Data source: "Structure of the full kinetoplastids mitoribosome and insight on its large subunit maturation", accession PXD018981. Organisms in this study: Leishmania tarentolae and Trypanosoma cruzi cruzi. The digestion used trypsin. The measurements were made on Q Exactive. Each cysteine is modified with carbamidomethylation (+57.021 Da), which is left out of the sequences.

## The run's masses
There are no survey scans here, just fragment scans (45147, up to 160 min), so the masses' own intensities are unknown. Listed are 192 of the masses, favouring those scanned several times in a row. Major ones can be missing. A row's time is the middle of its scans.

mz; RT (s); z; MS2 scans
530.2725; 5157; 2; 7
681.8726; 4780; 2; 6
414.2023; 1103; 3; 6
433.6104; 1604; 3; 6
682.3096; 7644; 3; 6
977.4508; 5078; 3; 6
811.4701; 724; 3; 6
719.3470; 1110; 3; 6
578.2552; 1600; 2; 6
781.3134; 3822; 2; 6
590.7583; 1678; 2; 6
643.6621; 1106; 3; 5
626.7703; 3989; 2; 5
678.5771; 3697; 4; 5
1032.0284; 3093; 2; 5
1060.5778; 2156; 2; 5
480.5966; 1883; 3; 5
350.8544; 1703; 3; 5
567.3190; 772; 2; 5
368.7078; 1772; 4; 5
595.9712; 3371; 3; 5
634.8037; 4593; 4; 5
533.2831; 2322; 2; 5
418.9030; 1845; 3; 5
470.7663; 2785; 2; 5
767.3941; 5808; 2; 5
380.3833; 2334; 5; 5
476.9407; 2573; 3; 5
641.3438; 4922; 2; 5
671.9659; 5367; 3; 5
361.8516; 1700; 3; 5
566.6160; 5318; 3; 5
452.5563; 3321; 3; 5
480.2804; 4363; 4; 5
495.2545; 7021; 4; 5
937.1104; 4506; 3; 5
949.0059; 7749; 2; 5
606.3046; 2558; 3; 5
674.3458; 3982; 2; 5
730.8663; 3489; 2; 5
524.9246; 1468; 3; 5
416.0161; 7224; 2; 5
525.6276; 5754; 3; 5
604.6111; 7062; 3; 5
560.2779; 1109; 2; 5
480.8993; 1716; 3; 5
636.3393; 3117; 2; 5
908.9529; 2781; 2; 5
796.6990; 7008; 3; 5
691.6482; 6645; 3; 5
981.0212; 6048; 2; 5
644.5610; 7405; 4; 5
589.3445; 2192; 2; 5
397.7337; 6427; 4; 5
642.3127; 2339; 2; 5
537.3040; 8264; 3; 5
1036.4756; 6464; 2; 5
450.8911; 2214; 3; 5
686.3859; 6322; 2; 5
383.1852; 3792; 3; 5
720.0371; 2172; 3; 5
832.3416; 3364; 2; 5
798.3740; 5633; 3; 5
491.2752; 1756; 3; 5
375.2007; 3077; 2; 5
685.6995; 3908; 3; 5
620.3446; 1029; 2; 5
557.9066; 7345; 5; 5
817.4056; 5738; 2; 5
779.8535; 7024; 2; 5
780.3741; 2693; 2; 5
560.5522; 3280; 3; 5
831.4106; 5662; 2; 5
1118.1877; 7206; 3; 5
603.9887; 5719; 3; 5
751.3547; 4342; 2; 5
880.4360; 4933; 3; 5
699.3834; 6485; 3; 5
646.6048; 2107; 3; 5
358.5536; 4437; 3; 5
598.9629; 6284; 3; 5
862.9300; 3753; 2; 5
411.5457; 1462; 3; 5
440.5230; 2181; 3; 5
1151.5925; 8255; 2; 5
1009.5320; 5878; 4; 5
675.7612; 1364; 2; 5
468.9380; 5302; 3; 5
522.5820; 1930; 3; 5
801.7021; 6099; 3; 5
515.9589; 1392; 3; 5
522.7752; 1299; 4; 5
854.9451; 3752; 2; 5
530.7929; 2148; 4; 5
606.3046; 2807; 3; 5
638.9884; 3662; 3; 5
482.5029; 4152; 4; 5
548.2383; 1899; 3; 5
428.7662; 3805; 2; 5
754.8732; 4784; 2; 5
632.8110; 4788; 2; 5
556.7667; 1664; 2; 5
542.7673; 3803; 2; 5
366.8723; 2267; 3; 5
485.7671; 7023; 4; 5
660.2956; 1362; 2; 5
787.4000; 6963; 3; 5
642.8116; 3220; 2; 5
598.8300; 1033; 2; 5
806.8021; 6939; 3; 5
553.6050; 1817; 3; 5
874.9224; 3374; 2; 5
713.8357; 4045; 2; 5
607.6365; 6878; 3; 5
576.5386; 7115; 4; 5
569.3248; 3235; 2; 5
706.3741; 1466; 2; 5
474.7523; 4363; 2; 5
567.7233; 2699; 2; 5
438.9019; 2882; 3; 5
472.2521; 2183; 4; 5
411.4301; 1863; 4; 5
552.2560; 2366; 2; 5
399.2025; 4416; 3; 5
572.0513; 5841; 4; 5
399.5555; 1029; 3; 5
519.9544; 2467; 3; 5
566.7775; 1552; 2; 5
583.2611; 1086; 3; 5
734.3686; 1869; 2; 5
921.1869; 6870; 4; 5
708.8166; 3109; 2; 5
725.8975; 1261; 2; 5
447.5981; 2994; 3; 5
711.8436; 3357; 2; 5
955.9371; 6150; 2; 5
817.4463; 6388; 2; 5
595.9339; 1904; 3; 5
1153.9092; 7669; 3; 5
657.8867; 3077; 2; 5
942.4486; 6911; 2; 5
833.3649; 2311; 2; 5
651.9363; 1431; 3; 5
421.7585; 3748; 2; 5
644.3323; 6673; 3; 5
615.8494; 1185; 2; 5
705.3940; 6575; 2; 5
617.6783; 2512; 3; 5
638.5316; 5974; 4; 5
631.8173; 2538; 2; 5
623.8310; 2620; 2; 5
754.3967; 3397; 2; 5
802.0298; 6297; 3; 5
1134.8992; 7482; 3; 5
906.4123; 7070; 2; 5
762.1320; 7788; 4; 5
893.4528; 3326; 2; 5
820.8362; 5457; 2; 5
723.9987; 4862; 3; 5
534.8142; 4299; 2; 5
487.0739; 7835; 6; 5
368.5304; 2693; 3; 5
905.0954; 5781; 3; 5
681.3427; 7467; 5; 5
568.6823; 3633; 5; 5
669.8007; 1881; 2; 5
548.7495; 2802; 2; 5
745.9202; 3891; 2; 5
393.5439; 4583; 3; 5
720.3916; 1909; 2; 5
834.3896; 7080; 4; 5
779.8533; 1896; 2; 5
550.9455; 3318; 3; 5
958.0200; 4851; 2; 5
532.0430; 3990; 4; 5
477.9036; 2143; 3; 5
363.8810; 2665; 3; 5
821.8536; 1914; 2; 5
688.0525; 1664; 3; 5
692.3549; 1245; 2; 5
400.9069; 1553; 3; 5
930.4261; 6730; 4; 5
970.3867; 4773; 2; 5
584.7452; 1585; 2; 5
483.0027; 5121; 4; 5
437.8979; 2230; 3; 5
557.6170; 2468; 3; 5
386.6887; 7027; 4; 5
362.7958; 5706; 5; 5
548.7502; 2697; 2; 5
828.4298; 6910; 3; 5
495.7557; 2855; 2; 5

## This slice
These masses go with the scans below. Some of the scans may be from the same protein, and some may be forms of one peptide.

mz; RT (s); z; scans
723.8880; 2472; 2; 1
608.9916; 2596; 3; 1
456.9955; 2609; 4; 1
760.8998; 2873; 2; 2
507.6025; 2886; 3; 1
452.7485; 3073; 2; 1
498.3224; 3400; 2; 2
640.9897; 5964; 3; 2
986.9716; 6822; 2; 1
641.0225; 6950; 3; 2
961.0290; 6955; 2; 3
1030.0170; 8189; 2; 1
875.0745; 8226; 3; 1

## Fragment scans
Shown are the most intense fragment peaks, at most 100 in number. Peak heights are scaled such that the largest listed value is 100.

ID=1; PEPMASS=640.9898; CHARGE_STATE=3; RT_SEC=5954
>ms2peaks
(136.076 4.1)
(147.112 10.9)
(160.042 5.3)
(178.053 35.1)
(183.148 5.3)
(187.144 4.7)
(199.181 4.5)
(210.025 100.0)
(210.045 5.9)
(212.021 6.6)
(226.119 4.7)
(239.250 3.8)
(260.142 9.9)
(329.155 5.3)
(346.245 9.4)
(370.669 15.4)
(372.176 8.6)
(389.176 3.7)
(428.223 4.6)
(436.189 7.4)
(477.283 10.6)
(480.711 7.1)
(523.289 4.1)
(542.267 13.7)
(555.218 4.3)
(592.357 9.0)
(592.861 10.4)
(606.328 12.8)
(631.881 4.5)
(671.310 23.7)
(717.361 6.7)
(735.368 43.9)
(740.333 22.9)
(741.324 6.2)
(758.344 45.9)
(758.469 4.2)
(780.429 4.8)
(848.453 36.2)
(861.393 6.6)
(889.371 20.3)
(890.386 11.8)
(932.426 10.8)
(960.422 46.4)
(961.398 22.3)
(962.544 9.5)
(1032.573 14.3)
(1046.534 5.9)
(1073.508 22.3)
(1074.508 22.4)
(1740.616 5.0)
Peak labels:
147.112: y_1
346.245: y_3
477.283: y_4
606.328: y_5
735.368: y_6
848.453: y_7
1032.573: y_9
329.155: b_3
428.223: b_4
542.267: b_5
671.310: b_6
758.344: b_7
889.371: b_8
960.422: b_9
480.711: b_9²⁺
1073.508: b_10
717.361: y_6-H2O
740.333: b_7-H2O
741.324: b_7-NH3
370.669: b_7-H2O²⁺
436.189: b_8-H2O²⁺
932.426: a_9
260.142: internal-MK
372.176: internal-IEE
1074.508: b_10 13C
What it could be:
1) RGDVNESMALIEEMKAK, probability 99%
From: PROP1-like PPR domain-containing protein (C3747_366g10, A0A2V2V865, Trypanosoma cruzi)

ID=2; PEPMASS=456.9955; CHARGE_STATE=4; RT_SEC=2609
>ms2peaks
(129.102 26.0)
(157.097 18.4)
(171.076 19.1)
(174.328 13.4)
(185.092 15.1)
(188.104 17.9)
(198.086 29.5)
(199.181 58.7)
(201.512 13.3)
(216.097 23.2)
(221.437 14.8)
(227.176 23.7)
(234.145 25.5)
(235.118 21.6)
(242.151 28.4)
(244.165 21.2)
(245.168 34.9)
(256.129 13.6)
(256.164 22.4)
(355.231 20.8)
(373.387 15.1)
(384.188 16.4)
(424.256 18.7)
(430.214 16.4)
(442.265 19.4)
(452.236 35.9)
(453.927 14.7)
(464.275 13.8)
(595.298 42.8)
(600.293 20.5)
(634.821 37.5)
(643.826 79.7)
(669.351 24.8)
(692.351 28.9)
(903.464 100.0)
Peak labels:
234.145: y_2
669.351: y_6
903.464: y_8
452.236: y_8²⁺
595.298: y_11²⁺
643.826: y_12²⁺
692.351: y_13²⁺
227.176: b_2
355.231: b_3
442.265: b_4
129.102: y_1-H2O
634.821: y_12-H2O²⁺
424.256: b_4-H2O
199.181: a_2
157.097: internal-SP-CO
185.092: internal-SP
188.104: internal-QS-CO
198.086: internal-QS-H2O
216.097: internal-QS
235.118: internal-PH
242.151: internal-LQ
256.129: internal-PSA
384.188: internal-PSAQ
What it could be:
1) LLQSPPSAQPHSGKYSK, probability 99%
From: PROP1-like PPR domain-containing protein (C3747_366g10, A0A2V2V865, Trypanosoma cruzi)

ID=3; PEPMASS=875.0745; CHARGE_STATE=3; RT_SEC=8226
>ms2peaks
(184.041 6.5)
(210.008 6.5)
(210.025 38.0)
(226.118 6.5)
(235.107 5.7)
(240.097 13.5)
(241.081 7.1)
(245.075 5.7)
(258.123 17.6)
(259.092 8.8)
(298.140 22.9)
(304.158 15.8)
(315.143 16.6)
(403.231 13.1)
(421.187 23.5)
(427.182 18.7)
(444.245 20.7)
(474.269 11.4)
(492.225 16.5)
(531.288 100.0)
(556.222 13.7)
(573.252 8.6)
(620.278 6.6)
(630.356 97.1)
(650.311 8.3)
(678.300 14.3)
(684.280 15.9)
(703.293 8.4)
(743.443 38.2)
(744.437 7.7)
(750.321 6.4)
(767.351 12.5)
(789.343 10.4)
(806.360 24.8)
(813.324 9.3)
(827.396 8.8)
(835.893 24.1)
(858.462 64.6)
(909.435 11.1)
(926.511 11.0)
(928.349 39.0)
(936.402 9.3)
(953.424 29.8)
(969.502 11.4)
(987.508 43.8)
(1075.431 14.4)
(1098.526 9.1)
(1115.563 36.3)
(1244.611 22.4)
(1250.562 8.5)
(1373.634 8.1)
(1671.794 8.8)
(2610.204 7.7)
Peak labels:
304.158: y_2
403.231: y_3
474.269: y_4
531.288: y_5
630.356: y_6
743.443: y_7
858.462: y_8
987.508: y_9
1115.563: y_10
1244.611: y_11
1373.634: y_12
835.893: y_15²⁺
909.435: y_16²⁺
258.123: b_2
421.187: b_3
492.225: b_4
678.300: b_5
806.360: b_6
953.424: b_7
1250.562: b_10
969.502: y_9-H2O
1098.526: y_10-NH3
827.396: y_15-NH3²⁺
789.343: b_6-NH3
936.402: b_7-NH3
650.311: a_5
235.107: internal-AY
241.081: internal-EE-H2O
245.075: internal-ED
259.092: internal-EE
298.140: internal-PAE
315.143: internal-WQ
427.182: internal-PAEE
556.222: internal-PAEEE
684.280: internal-PAEEEQ
What it could be:
1) WAYAWQFPAEEEQEDIVGAVER, probability 99%
From: PROP1-like PPR domain-containing protein (C3747_366g10, A0A2V2V865, Trypanosoma cruzi)

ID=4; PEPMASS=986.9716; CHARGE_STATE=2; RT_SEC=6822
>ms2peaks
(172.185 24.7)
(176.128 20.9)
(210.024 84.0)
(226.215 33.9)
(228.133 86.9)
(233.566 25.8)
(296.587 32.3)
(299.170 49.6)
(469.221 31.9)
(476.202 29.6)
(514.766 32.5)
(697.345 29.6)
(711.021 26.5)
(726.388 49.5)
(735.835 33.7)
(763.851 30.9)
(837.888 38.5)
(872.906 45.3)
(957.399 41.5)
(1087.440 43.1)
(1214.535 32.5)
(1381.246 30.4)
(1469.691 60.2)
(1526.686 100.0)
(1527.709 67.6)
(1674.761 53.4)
Peak labels:
469.221: y_3
697.345: y_5
957.399: y_7
1214.535: y_9
1469.691: y_12
1526.686: y_13
763.851: y_13²⁺
872.906: y_15²⁺
228.133: b_3
299.170: b_4
What it could be:
1) GAVAFGPSAKEMELDMYR isolated at M+1, probability 90%
From: PROP1-like PPR domain-containing protein (C3747_366g10, A0A2V2V865, Trypanosoma cruzi)

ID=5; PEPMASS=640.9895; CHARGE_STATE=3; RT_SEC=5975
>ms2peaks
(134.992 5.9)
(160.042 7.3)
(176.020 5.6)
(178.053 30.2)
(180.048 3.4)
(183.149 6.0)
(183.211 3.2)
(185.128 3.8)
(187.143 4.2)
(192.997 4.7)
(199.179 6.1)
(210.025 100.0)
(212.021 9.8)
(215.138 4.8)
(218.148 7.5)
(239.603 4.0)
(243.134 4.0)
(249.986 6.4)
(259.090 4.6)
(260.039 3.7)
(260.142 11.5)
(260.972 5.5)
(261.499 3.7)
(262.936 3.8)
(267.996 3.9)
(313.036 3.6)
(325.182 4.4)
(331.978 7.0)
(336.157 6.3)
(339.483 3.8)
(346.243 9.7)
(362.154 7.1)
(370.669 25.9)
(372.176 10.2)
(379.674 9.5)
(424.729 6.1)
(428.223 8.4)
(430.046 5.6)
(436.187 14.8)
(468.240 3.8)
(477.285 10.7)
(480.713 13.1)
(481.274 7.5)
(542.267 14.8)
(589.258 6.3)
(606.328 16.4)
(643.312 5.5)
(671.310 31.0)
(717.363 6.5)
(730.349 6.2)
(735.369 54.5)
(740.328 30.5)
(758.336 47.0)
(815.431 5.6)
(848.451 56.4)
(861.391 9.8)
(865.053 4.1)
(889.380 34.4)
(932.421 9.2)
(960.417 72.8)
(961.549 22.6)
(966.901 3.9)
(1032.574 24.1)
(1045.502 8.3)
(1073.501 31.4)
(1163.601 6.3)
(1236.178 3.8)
The same precursor as scan 1 and at about the same time. The peaks in common include that scan's b_9²⁺, b_10, y_3, y_4, y_5, y_6, y_7 and y_9.
Peak labels:
218.148: y_2
346.243: y_3
477.285: y_4
606.328: y_5
735.369: y_6
848.451: y_7
424.729: y_7²⁺
481.274: y_8²⁺
1032.574: y_9
1163.601: y_10
428.223: b_4
542.267: b_5
671.310: b_6
336.157: b_6²⁺
758.336: b_7
379.674: b_7²⁺
889.380: b_8
960.417: b_9
480.713: b_9²⁺
1073.501: b_10
717.363: y_6-H2O
740.328: b_7-H2O
370.669: b_7-H2O²⁺
436.187: b_8-H2O²⁺
643.312: a_6
730.349: a_7
861.391: a_8
932.421: a_9
1045.502: a_10
185.128: internal-AL
215.138: internal-IE-CO
243.134: internal-IE
259.090: internal-EE
260.142: internal-MK
372.176: internal-IEE
What it could be:
1) RGDVNESMALIEEMKAK, probability 99%
From: PROP1-like PPR domain-containing protein (C3747_366g10, A0A2V2V865, Trypanosoma cruzi)

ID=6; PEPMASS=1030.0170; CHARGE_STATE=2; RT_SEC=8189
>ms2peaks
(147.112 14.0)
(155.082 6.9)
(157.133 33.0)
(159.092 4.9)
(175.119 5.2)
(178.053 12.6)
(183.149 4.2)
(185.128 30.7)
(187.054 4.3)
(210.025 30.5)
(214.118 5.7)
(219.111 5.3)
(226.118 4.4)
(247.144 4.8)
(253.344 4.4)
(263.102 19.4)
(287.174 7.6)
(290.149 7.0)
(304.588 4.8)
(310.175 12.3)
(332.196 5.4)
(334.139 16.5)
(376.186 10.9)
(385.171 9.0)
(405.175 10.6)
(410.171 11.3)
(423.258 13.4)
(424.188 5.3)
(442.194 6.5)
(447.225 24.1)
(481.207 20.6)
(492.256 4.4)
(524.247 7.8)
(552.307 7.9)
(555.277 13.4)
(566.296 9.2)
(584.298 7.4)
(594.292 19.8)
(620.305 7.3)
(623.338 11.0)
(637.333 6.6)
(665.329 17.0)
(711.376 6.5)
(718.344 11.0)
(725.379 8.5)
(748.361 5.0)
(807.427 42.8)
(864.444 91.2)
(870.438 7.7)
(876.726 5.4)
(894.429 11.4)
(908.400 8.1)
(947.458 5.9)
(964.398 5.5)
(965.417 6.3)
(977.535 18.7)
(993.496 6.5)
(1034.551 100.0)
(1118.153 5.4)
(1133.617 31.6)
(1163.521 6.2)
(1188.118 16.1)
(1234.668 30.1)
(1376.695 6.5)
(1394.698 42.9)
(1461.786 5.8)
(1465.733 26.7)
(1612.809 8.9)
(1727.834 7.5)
Peak labels:
147.112: y_1
310.175: y_2
423.258: y_3
552.307: y_4
623.338: y_5
807.427: y_7
864.444: y_8
977.535: y_9
1034.551: y_10
1133.617: y_11
1234.668: y_12
1394.698: y_13
1465.733: y_14
1612.809: y_15
1727.834: y_16
185.128: b_2
332.196: b_3
447.225: b_4
594.292: b_5
665.329: b_6
1376.695: y_13-H2O
908.400: b_8-H2O
157.133: a_2
566.296: a_5
637.333: a_6
155.082: internal-GP
219.111: internal-FA
263.102: internal-FD
334.139: internal-DFA
376.186: internal-IFD
385.171: internal-PSAE
410.171: internal-FDF
481.207: internal-FDFA
What it could be:
1) AIFDFACTVGLGPSAELYK, probability 99%
From: PROP1-like PPR domain-containing protein (C3747_366g10, A0A2V2V865, Trypanosoma cruzi)

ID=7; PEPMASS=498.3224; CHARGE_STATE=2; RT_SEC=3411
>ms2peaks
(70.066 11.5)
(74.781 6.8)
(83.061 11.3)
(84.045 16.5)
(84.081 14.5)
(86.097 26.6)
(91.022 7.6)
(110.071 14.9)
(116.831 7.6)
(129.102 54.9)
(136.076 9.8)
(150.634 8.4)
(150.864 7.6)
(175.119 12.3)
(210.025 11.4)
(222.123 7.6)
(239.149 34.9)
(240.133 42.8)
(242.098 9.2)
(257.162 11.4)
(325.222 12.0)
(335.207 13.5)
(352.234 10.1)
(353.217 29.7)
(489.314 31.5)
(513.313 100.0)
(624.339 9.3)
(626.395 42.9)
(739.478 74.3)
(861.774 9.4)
Peak labels:
175.119: y_1
513.313: y_4
626.395: y_5
739.478: y_6
257.162: b_2
239.149: b_2-H2O
240.133: b_2-NH3
352.234: b_3-H2O
353.217: b_3-NH3
489.314: prec-H2O²⁺
70.066: imm(P)
84.045: imm(Q-NH3)
84.081: imm(K-NH3)
86.097: imm(L/I)
What it could be:
1) QKILPQIR, probability 85%
2) other, probability 15%
From: PROP1-like PPR domain-containing protein (C3747_366g10, A0A2V2V865, Trypanosoma cruzi)

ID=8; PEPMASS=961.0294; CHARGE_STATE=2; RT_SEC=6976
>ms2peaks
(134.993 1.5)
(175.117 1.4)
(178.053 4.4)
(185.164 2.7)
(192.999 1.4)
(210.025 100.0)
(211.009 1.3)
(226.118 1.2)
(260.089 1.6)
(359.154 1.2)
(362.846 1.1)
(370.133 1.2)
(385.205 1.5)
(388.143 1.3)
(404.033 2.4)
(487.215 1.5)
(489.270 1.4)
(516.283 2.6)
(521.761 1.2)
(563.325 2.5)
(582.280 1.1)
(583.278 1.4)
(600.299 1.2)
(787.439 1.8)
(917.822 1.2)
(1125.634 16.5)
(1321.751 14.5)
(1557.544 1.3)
Peak labels:
175.117: y_1
516.283: y_5
787.439: y_8
1125.634: y_11
563.325: y_11²⁺
1321.751: y_13
385.205: b_4
600.299: b_6
582.280: b_6-H2O
583.278: b_6-NH3
185.164: a_2
260.089: internal-DGS
388.143: internal-DGSQ
What it could be:
1) VIDGSQPVPQLSAIGNAVR, probability 90%
From: PROP1-like PPR domain-containing protein (C3747_366g10, A0A2V2V865, Trypanosoma cruzi)

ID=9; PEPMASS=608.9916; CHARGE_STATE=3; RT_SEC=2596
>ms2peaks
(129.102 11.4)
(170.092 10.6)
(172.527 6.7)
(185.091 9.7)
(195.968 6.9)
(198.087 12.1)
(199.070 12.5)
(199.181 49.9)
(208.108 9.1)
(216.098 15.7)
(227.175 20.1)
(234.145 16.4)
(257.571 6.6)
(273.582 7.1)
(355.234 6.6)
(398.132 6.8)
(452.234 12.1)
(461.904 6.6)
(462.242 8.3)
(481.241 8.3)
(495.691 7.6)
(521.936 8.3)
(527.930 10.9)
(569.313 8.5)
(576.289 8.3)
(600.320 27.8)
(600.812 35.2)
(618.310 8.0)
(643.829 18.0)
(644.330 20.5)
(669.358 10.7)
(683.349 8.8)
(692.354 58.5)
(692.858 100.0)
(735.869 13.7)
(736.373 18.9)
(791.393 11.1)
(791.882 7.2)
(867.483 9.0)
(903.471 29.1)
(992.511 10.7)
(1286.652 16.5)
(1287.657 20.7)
Same neutral mass as scan 2, in a different charge state and at about the same time. Recurring here: scan 2's b_2, b_3, y_2, y_6, y_8, y_8²⁺, y_12²⁺ and y_13²⁺.
Peak labels:
234.145: y_2
669.358: y_6
903.471: y_8
452.234: y_8²⁺
1286.652: y_12
643.829: y_12²⁺
692.354: y_13²⁺
735.869: y_14²⁺
227.175: b_2
355.234: b_3
129.102: y_1-H2O
683.349: y_13-H2O²⁺
791.393: y_15-NH3²⁺
199.181: a_2
481.241: internal-PPSAQ
644.330: y_12²⁺ 13C
736.373: y_14²⁺ 13C
1287.657: y_12 13C
What it could be:
1) LLQSPPSAQPHSGKYSK, probability 90%
From: PROP1-like PPR domain-containing protein (C3747_366g10, A0A2V2V865, Trypanosoma cruzi)

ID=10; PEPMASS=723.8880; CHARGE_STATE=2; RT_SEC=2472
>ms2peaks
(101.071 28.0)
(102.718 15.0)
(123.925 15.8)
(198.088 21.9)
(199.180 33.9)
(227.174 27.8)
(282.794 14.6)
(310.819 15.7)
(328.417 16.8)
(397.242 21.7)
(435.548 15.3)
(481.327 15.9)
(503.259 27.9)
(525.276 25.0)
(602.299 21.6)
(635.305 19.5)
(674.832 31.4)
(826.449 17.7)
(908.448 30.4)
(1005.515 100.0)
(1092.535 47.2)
Relative to scan 2, this peptide measures about 378.19 Da lighter. The peaks in common include that scan's b_2. Moved by the same mass, divided by the ion's charge: scan 2's y_8 to 525.276 (y_5 here), y_13²⁺ to 503.259 (y_10²⁺ here).
Peak labels:
525.276: y_5
908.448: y_9
1005.515: y_10
503.259: y_10²⁺
1092.535: y_11
227.174: b_2
602.299: y_12-NH3²⁺
199.180: a_2
101.071: imm(Q)
What it could be:
1) LLQSPPSAQPHSGK, probability 90%
From: PROP1-like PPR domain-containing protein (C3747_366g10, A0A2V2V865, Trypanosoma cruzi)

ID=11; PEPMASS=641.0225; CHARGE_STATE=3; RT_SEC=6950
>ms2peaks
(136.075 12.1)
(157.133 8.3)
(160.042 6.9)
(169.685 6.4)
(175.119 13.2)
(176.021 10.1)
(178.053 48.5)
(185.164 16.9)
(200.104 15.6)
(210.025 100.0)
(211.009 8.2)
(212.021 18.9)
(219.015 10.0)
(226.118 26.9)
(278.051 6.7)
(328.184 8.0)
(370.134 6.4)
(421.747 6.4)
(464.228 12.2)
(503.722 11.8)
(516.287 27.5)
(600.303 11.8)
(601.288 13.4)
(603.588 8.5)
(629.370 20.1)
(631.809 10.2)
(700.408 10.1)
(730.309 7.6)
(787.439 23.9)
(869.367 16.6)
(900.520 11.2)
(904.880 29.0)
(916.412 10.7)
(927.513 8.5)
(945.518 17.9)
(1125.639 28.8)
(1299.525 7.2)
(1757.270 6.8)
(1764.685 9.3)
The same neutral mass as scan 8, in a different charge state and at about the same time. Shared peaks include scan 8's b_6, y_1, y_5, y_8 and y_11.
Peak labels:
175.119: y_1
516.287: y_5
629.370: y_6
700.408: y_7
787.439: y_8
900.520: y_9
1125.639: y_11
328.184: b_3
600.303: b_6
185.164: a_2
What it could be:
1) VIDGSQPVPQLSAIGNAVR, probability 99%
From: PROP1-like PPR domain-containing protein (C3747_366g10, A0A2V2V865, Trypanosoma cruzi)

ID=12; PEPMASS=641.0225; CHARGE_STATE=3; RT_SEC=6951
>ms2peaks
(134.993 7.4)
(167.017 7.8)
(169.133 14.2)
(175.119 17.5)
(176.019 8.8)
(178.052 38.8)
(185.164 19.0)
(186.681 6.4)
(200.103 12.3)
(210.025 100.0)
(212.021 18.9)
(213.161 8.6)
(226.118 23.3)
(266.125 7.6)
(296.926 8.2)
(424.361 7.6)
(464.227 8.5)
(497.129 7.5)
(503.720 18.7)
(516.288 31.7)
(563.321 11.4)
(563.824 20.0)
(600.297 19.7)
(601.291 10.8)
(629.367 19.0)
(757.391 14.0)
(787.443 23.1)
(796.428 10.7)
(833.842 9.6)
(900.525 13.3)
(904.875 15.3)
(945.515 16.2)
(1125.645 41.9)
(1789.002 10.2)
Same precursor as scan 11 and at about the same time. Shared peaks include that scan's b_6, y_1, y_5, y_6, y_8, y_9 and y_11.
Peak labels:
175.119: y_1
516.288: y_5
629.367: y_6
787.443: y_8
900.525: y_9
1125.645: y_11
563.321: y_11²⁺
213.161: b_2
600.297: b_6
796.428: b_8
185.164: a_2
What it could be:
1) VIDGSQPVPQLSAIGNAVR, probability 90%
From: PROP1-like PPR domain-containing protein (C3747_366g10, A0A2V2V865, Trypanosoma cruzi)

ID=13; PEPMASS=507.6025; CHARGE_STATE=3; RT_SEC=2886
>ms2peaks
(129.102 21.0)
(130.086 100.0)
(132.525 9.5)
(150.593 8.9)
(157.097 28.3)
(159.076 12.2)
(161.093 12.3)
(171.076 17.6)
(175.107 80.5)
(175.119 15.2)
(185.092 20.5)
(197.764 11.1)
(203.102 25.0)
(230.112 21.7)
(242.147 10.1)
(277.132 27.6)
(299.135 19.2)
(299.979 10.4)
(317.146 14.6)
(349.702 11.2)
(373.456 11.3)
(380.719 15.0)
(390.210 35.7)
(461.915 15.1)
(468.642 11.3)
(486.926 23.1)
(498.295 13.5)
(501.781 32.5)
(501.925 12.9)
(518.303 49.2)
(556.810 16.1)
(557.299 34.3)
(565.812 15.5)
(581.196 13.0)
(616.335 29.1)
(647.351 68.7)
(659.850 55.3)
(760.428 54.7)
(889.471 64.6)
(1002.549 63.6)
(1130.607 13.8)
Peak labels:
175.119: y_1
390.210: y_4
518.303: y_5
647.351: y_6
760.428: y_7
380.719: y_7²⁺
889.471: y_8
1002.549: y_9
501.781: y_9²⁺
1130.607: y_10
565.812: y_10²⁺
616.335: y_11²⁺
659.850: y_12²⁺
203.102: b_2
556.810: y_10-H2O²⁺
185.092: b_2-H2O
175.107: a_2
501.925: prec-NH3³⁺
230.112: internal-TQ
242.147: internal-QL
299.135: internal-STQ-H2O
317.146: internal-STQ
What it could be:
1) TTSTQLEIEKSGAR, probability 99%
From: PROP1-like PPR domain-containing protein (C3747_366g10, A0A2V2V865, Trypanosoma cruzi)

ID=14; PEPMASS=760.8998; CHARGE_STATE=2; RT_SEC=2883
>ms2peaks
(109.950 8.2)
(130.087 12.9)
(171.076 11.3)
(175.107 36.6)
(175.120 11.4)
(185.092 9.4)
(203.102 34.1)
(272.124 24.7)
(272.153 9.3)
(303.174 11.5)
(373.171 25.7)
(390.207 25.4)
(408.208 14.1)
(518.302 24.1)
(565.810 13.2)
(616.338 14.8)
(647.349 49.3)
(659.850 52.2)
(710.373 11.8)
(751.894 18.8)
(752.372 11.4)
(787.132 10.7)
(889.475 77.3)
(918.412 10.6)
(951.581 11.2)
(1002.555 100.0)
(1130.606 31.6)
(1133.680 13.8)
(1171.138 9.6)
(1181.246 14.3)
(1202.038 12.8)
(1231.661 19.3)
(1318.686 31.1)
The same neutral mass as scan 13, at another charge and at about the same time. Shared peaks include that scan's y_5, y_6, y_8, y_9, y_10, y_10²⁺, y_11²⁺ and y_12²⁺.
Peak labels:
175.120: y_1
303.174: y_3
390.207: y_4
518.302: y_5
647.349: y_6
889.475: y_8
1002.555: y_9
1130.606: y_10
565.810: y_10²⁺
1231.661: y_11
616.338: y_11²⁺
1318.686: y_12
659.850: y_12²⁺
710.373: y_13²⁺
203.102: b_2
185.092: b_2-H2O
272.124: b_3-H2O
373.171: b_4-H2O
175.107: a_2
751.894: prec-H2O²⁺
752.372: prec-NH3²⁺
What it could be:
1) TTSTQLEIEKSGAR, probability 99%
From: PROP1-like PPR domain-containing protein (C3747_366g10, A0A2V2V865, Trypanosoma cruzi)

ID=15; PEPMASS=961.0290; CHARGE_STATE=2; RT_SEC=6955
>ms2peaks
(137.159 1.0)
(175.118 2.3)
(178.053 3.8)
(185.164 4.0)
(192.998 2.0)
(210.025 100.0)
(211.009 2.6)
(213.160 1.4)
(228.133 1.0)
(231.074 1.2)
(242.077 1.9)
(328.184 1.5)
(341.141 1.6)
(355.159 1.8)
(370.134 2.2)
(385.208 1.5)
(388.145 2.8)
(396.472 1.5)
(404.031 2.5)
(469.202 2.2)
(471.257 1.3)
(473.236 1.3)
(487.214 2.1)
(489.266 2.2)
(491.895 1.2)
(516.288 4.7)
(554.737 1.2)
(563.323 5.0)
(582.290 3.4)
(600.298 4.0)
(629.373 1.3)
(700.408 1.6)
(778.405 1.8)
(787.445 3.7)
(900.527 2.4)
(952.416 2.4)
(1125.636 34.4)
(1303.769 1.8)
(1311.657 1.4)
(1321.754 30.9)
Same precursor as scan 8 and at about the same time. Shared peaks include that scan's b_4, b_6, y_1, y_5, y_8, y_11, y_11²⁺ and y_13.
Peak labels:
175.118: y_1
516.288: y_5
629.373: y_6
700.408: y_7
787.445: y_8
900.527: y_9
1125.636: y_11
563.323: y_11²⁺
1321.754: y_13
213.160: b_2
328.184: b_3
385.208: b_4
600.298: b_6
582.290: b_6-H2O
778.405: b_8-H2O
185.164: a_2
388.145: internal-DGSQ
What it could be:
1) VIDGSQPVPQLSAIGNAVR, probability 99%
From: PROP1-like PPR domain-containing protein (C3747_366g10, A0A2V2V865, Trypanosoma cruzi)

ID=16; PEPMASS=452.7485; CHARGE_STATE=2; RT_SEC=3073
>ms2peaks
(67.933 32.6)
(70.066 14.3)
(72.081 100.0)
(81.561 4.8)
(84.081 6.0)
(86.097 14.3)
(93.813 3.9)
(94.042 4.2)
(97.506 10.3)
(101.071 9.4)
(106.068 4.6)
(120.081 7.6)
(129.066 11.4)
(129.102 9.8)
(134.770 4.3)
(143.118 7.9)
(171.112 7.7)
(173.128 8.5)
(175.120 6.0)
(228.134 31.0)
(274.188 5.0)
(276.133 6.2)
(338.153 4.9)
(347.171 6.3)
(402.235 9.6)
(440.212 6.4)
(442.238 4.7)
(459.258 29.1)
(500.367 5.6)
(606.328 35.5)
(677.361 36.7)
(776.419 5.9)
Peak labels:
402.235: y_4
459.258: y_5
606.328: y_6
677.361: y_7
129.066: b_2
228.134: b_3
129.102: y_1-H2O
101.071: a_2
143.118: internal-AV-CO
171.112: internal-AV
276.133: internal-AFG
70.066: imm(P)
72.081: imm(V)
84.081: imm(K-NH3)
120.081: imm(F)
What it could be:
1) GAVAFGPSAK, probability 99%
From: PROP1-like PPR domain-containing protein (C3747_366g10, A0A2V2V865, Trypanosoma cruzi)

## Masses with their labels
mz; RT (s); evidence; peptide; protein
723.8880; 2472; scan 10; LLQSPPSAQPHSGK; PROP1-like PPR domain-containing protein (A0A2V2V865)
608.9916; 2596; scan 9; LLQSPPSAQPHSGKYSK; PROP1-like PPR domain-containing protein (A0A2V2V865)
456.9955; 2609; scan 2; LLQSPPSAQPHSGKYSK; PROP1-like PPR domain-containing protein (A0A2V2V865)
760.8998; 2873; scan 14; TTSTQLEIEKSGAR; PROP1-like PPR domain-containing protein (A0A2V2V865)
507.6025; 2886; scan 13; TTSTQLEIEKSGAR; PROP1-like PPR domain-containing protein (A0A2V2V865)
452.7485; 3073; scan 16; GAVAFGPSAK; PROP1-like PPR domain-containing protein (A0A2V2V865)
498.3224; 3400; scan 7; QKILPQIR; PROP1-like PPR domain-containing protein (A0A2V2V865)
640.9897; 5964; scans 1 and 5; RGDVNESMALIEEMKAK; PROP1-like PPR domain-containing protein (A0A2V2V865)
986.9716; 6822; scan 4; GAVAFGPSAKEMELDMYR isolated at M+1; PROP1-like PPR domain-containing protein (A0A2V2V865)
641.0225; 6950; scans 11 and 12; VIDGSQPVPQLSAIGNAVR; PROP1-like PPR domain-containing protein (A0A2V2V865)
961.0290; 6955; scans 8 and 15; VIDGSQPVPQLSAIGNAVR; PROP1-like PPR domain-containing protein (A0A2V2V865)
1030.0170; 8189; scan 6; AIFDFACTVGLGPSAELYK; PROP1-like PPR domain-containing protein (A0A2V2V865)
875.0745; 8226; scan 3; WAYAWQFPAEEEQEDIVGAVER; PROP1-like PPR domain-containing protein (A0A2V2V865)

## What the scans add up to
- Scans 1, 2, 3, 4, 5, 6, 7, 8, 9, 10, 11, 12, 13, 14, 15 and 16: 10 peptides of PROP1-like PPR domain-containing protein (C3747_366g10, A0A2V2V865, Trypanosoma cruzi). These scans cover residues 27-44, 67-88, 103-119, 229-247, 256-272, 745-752 and 800-832 of its 1026 residues.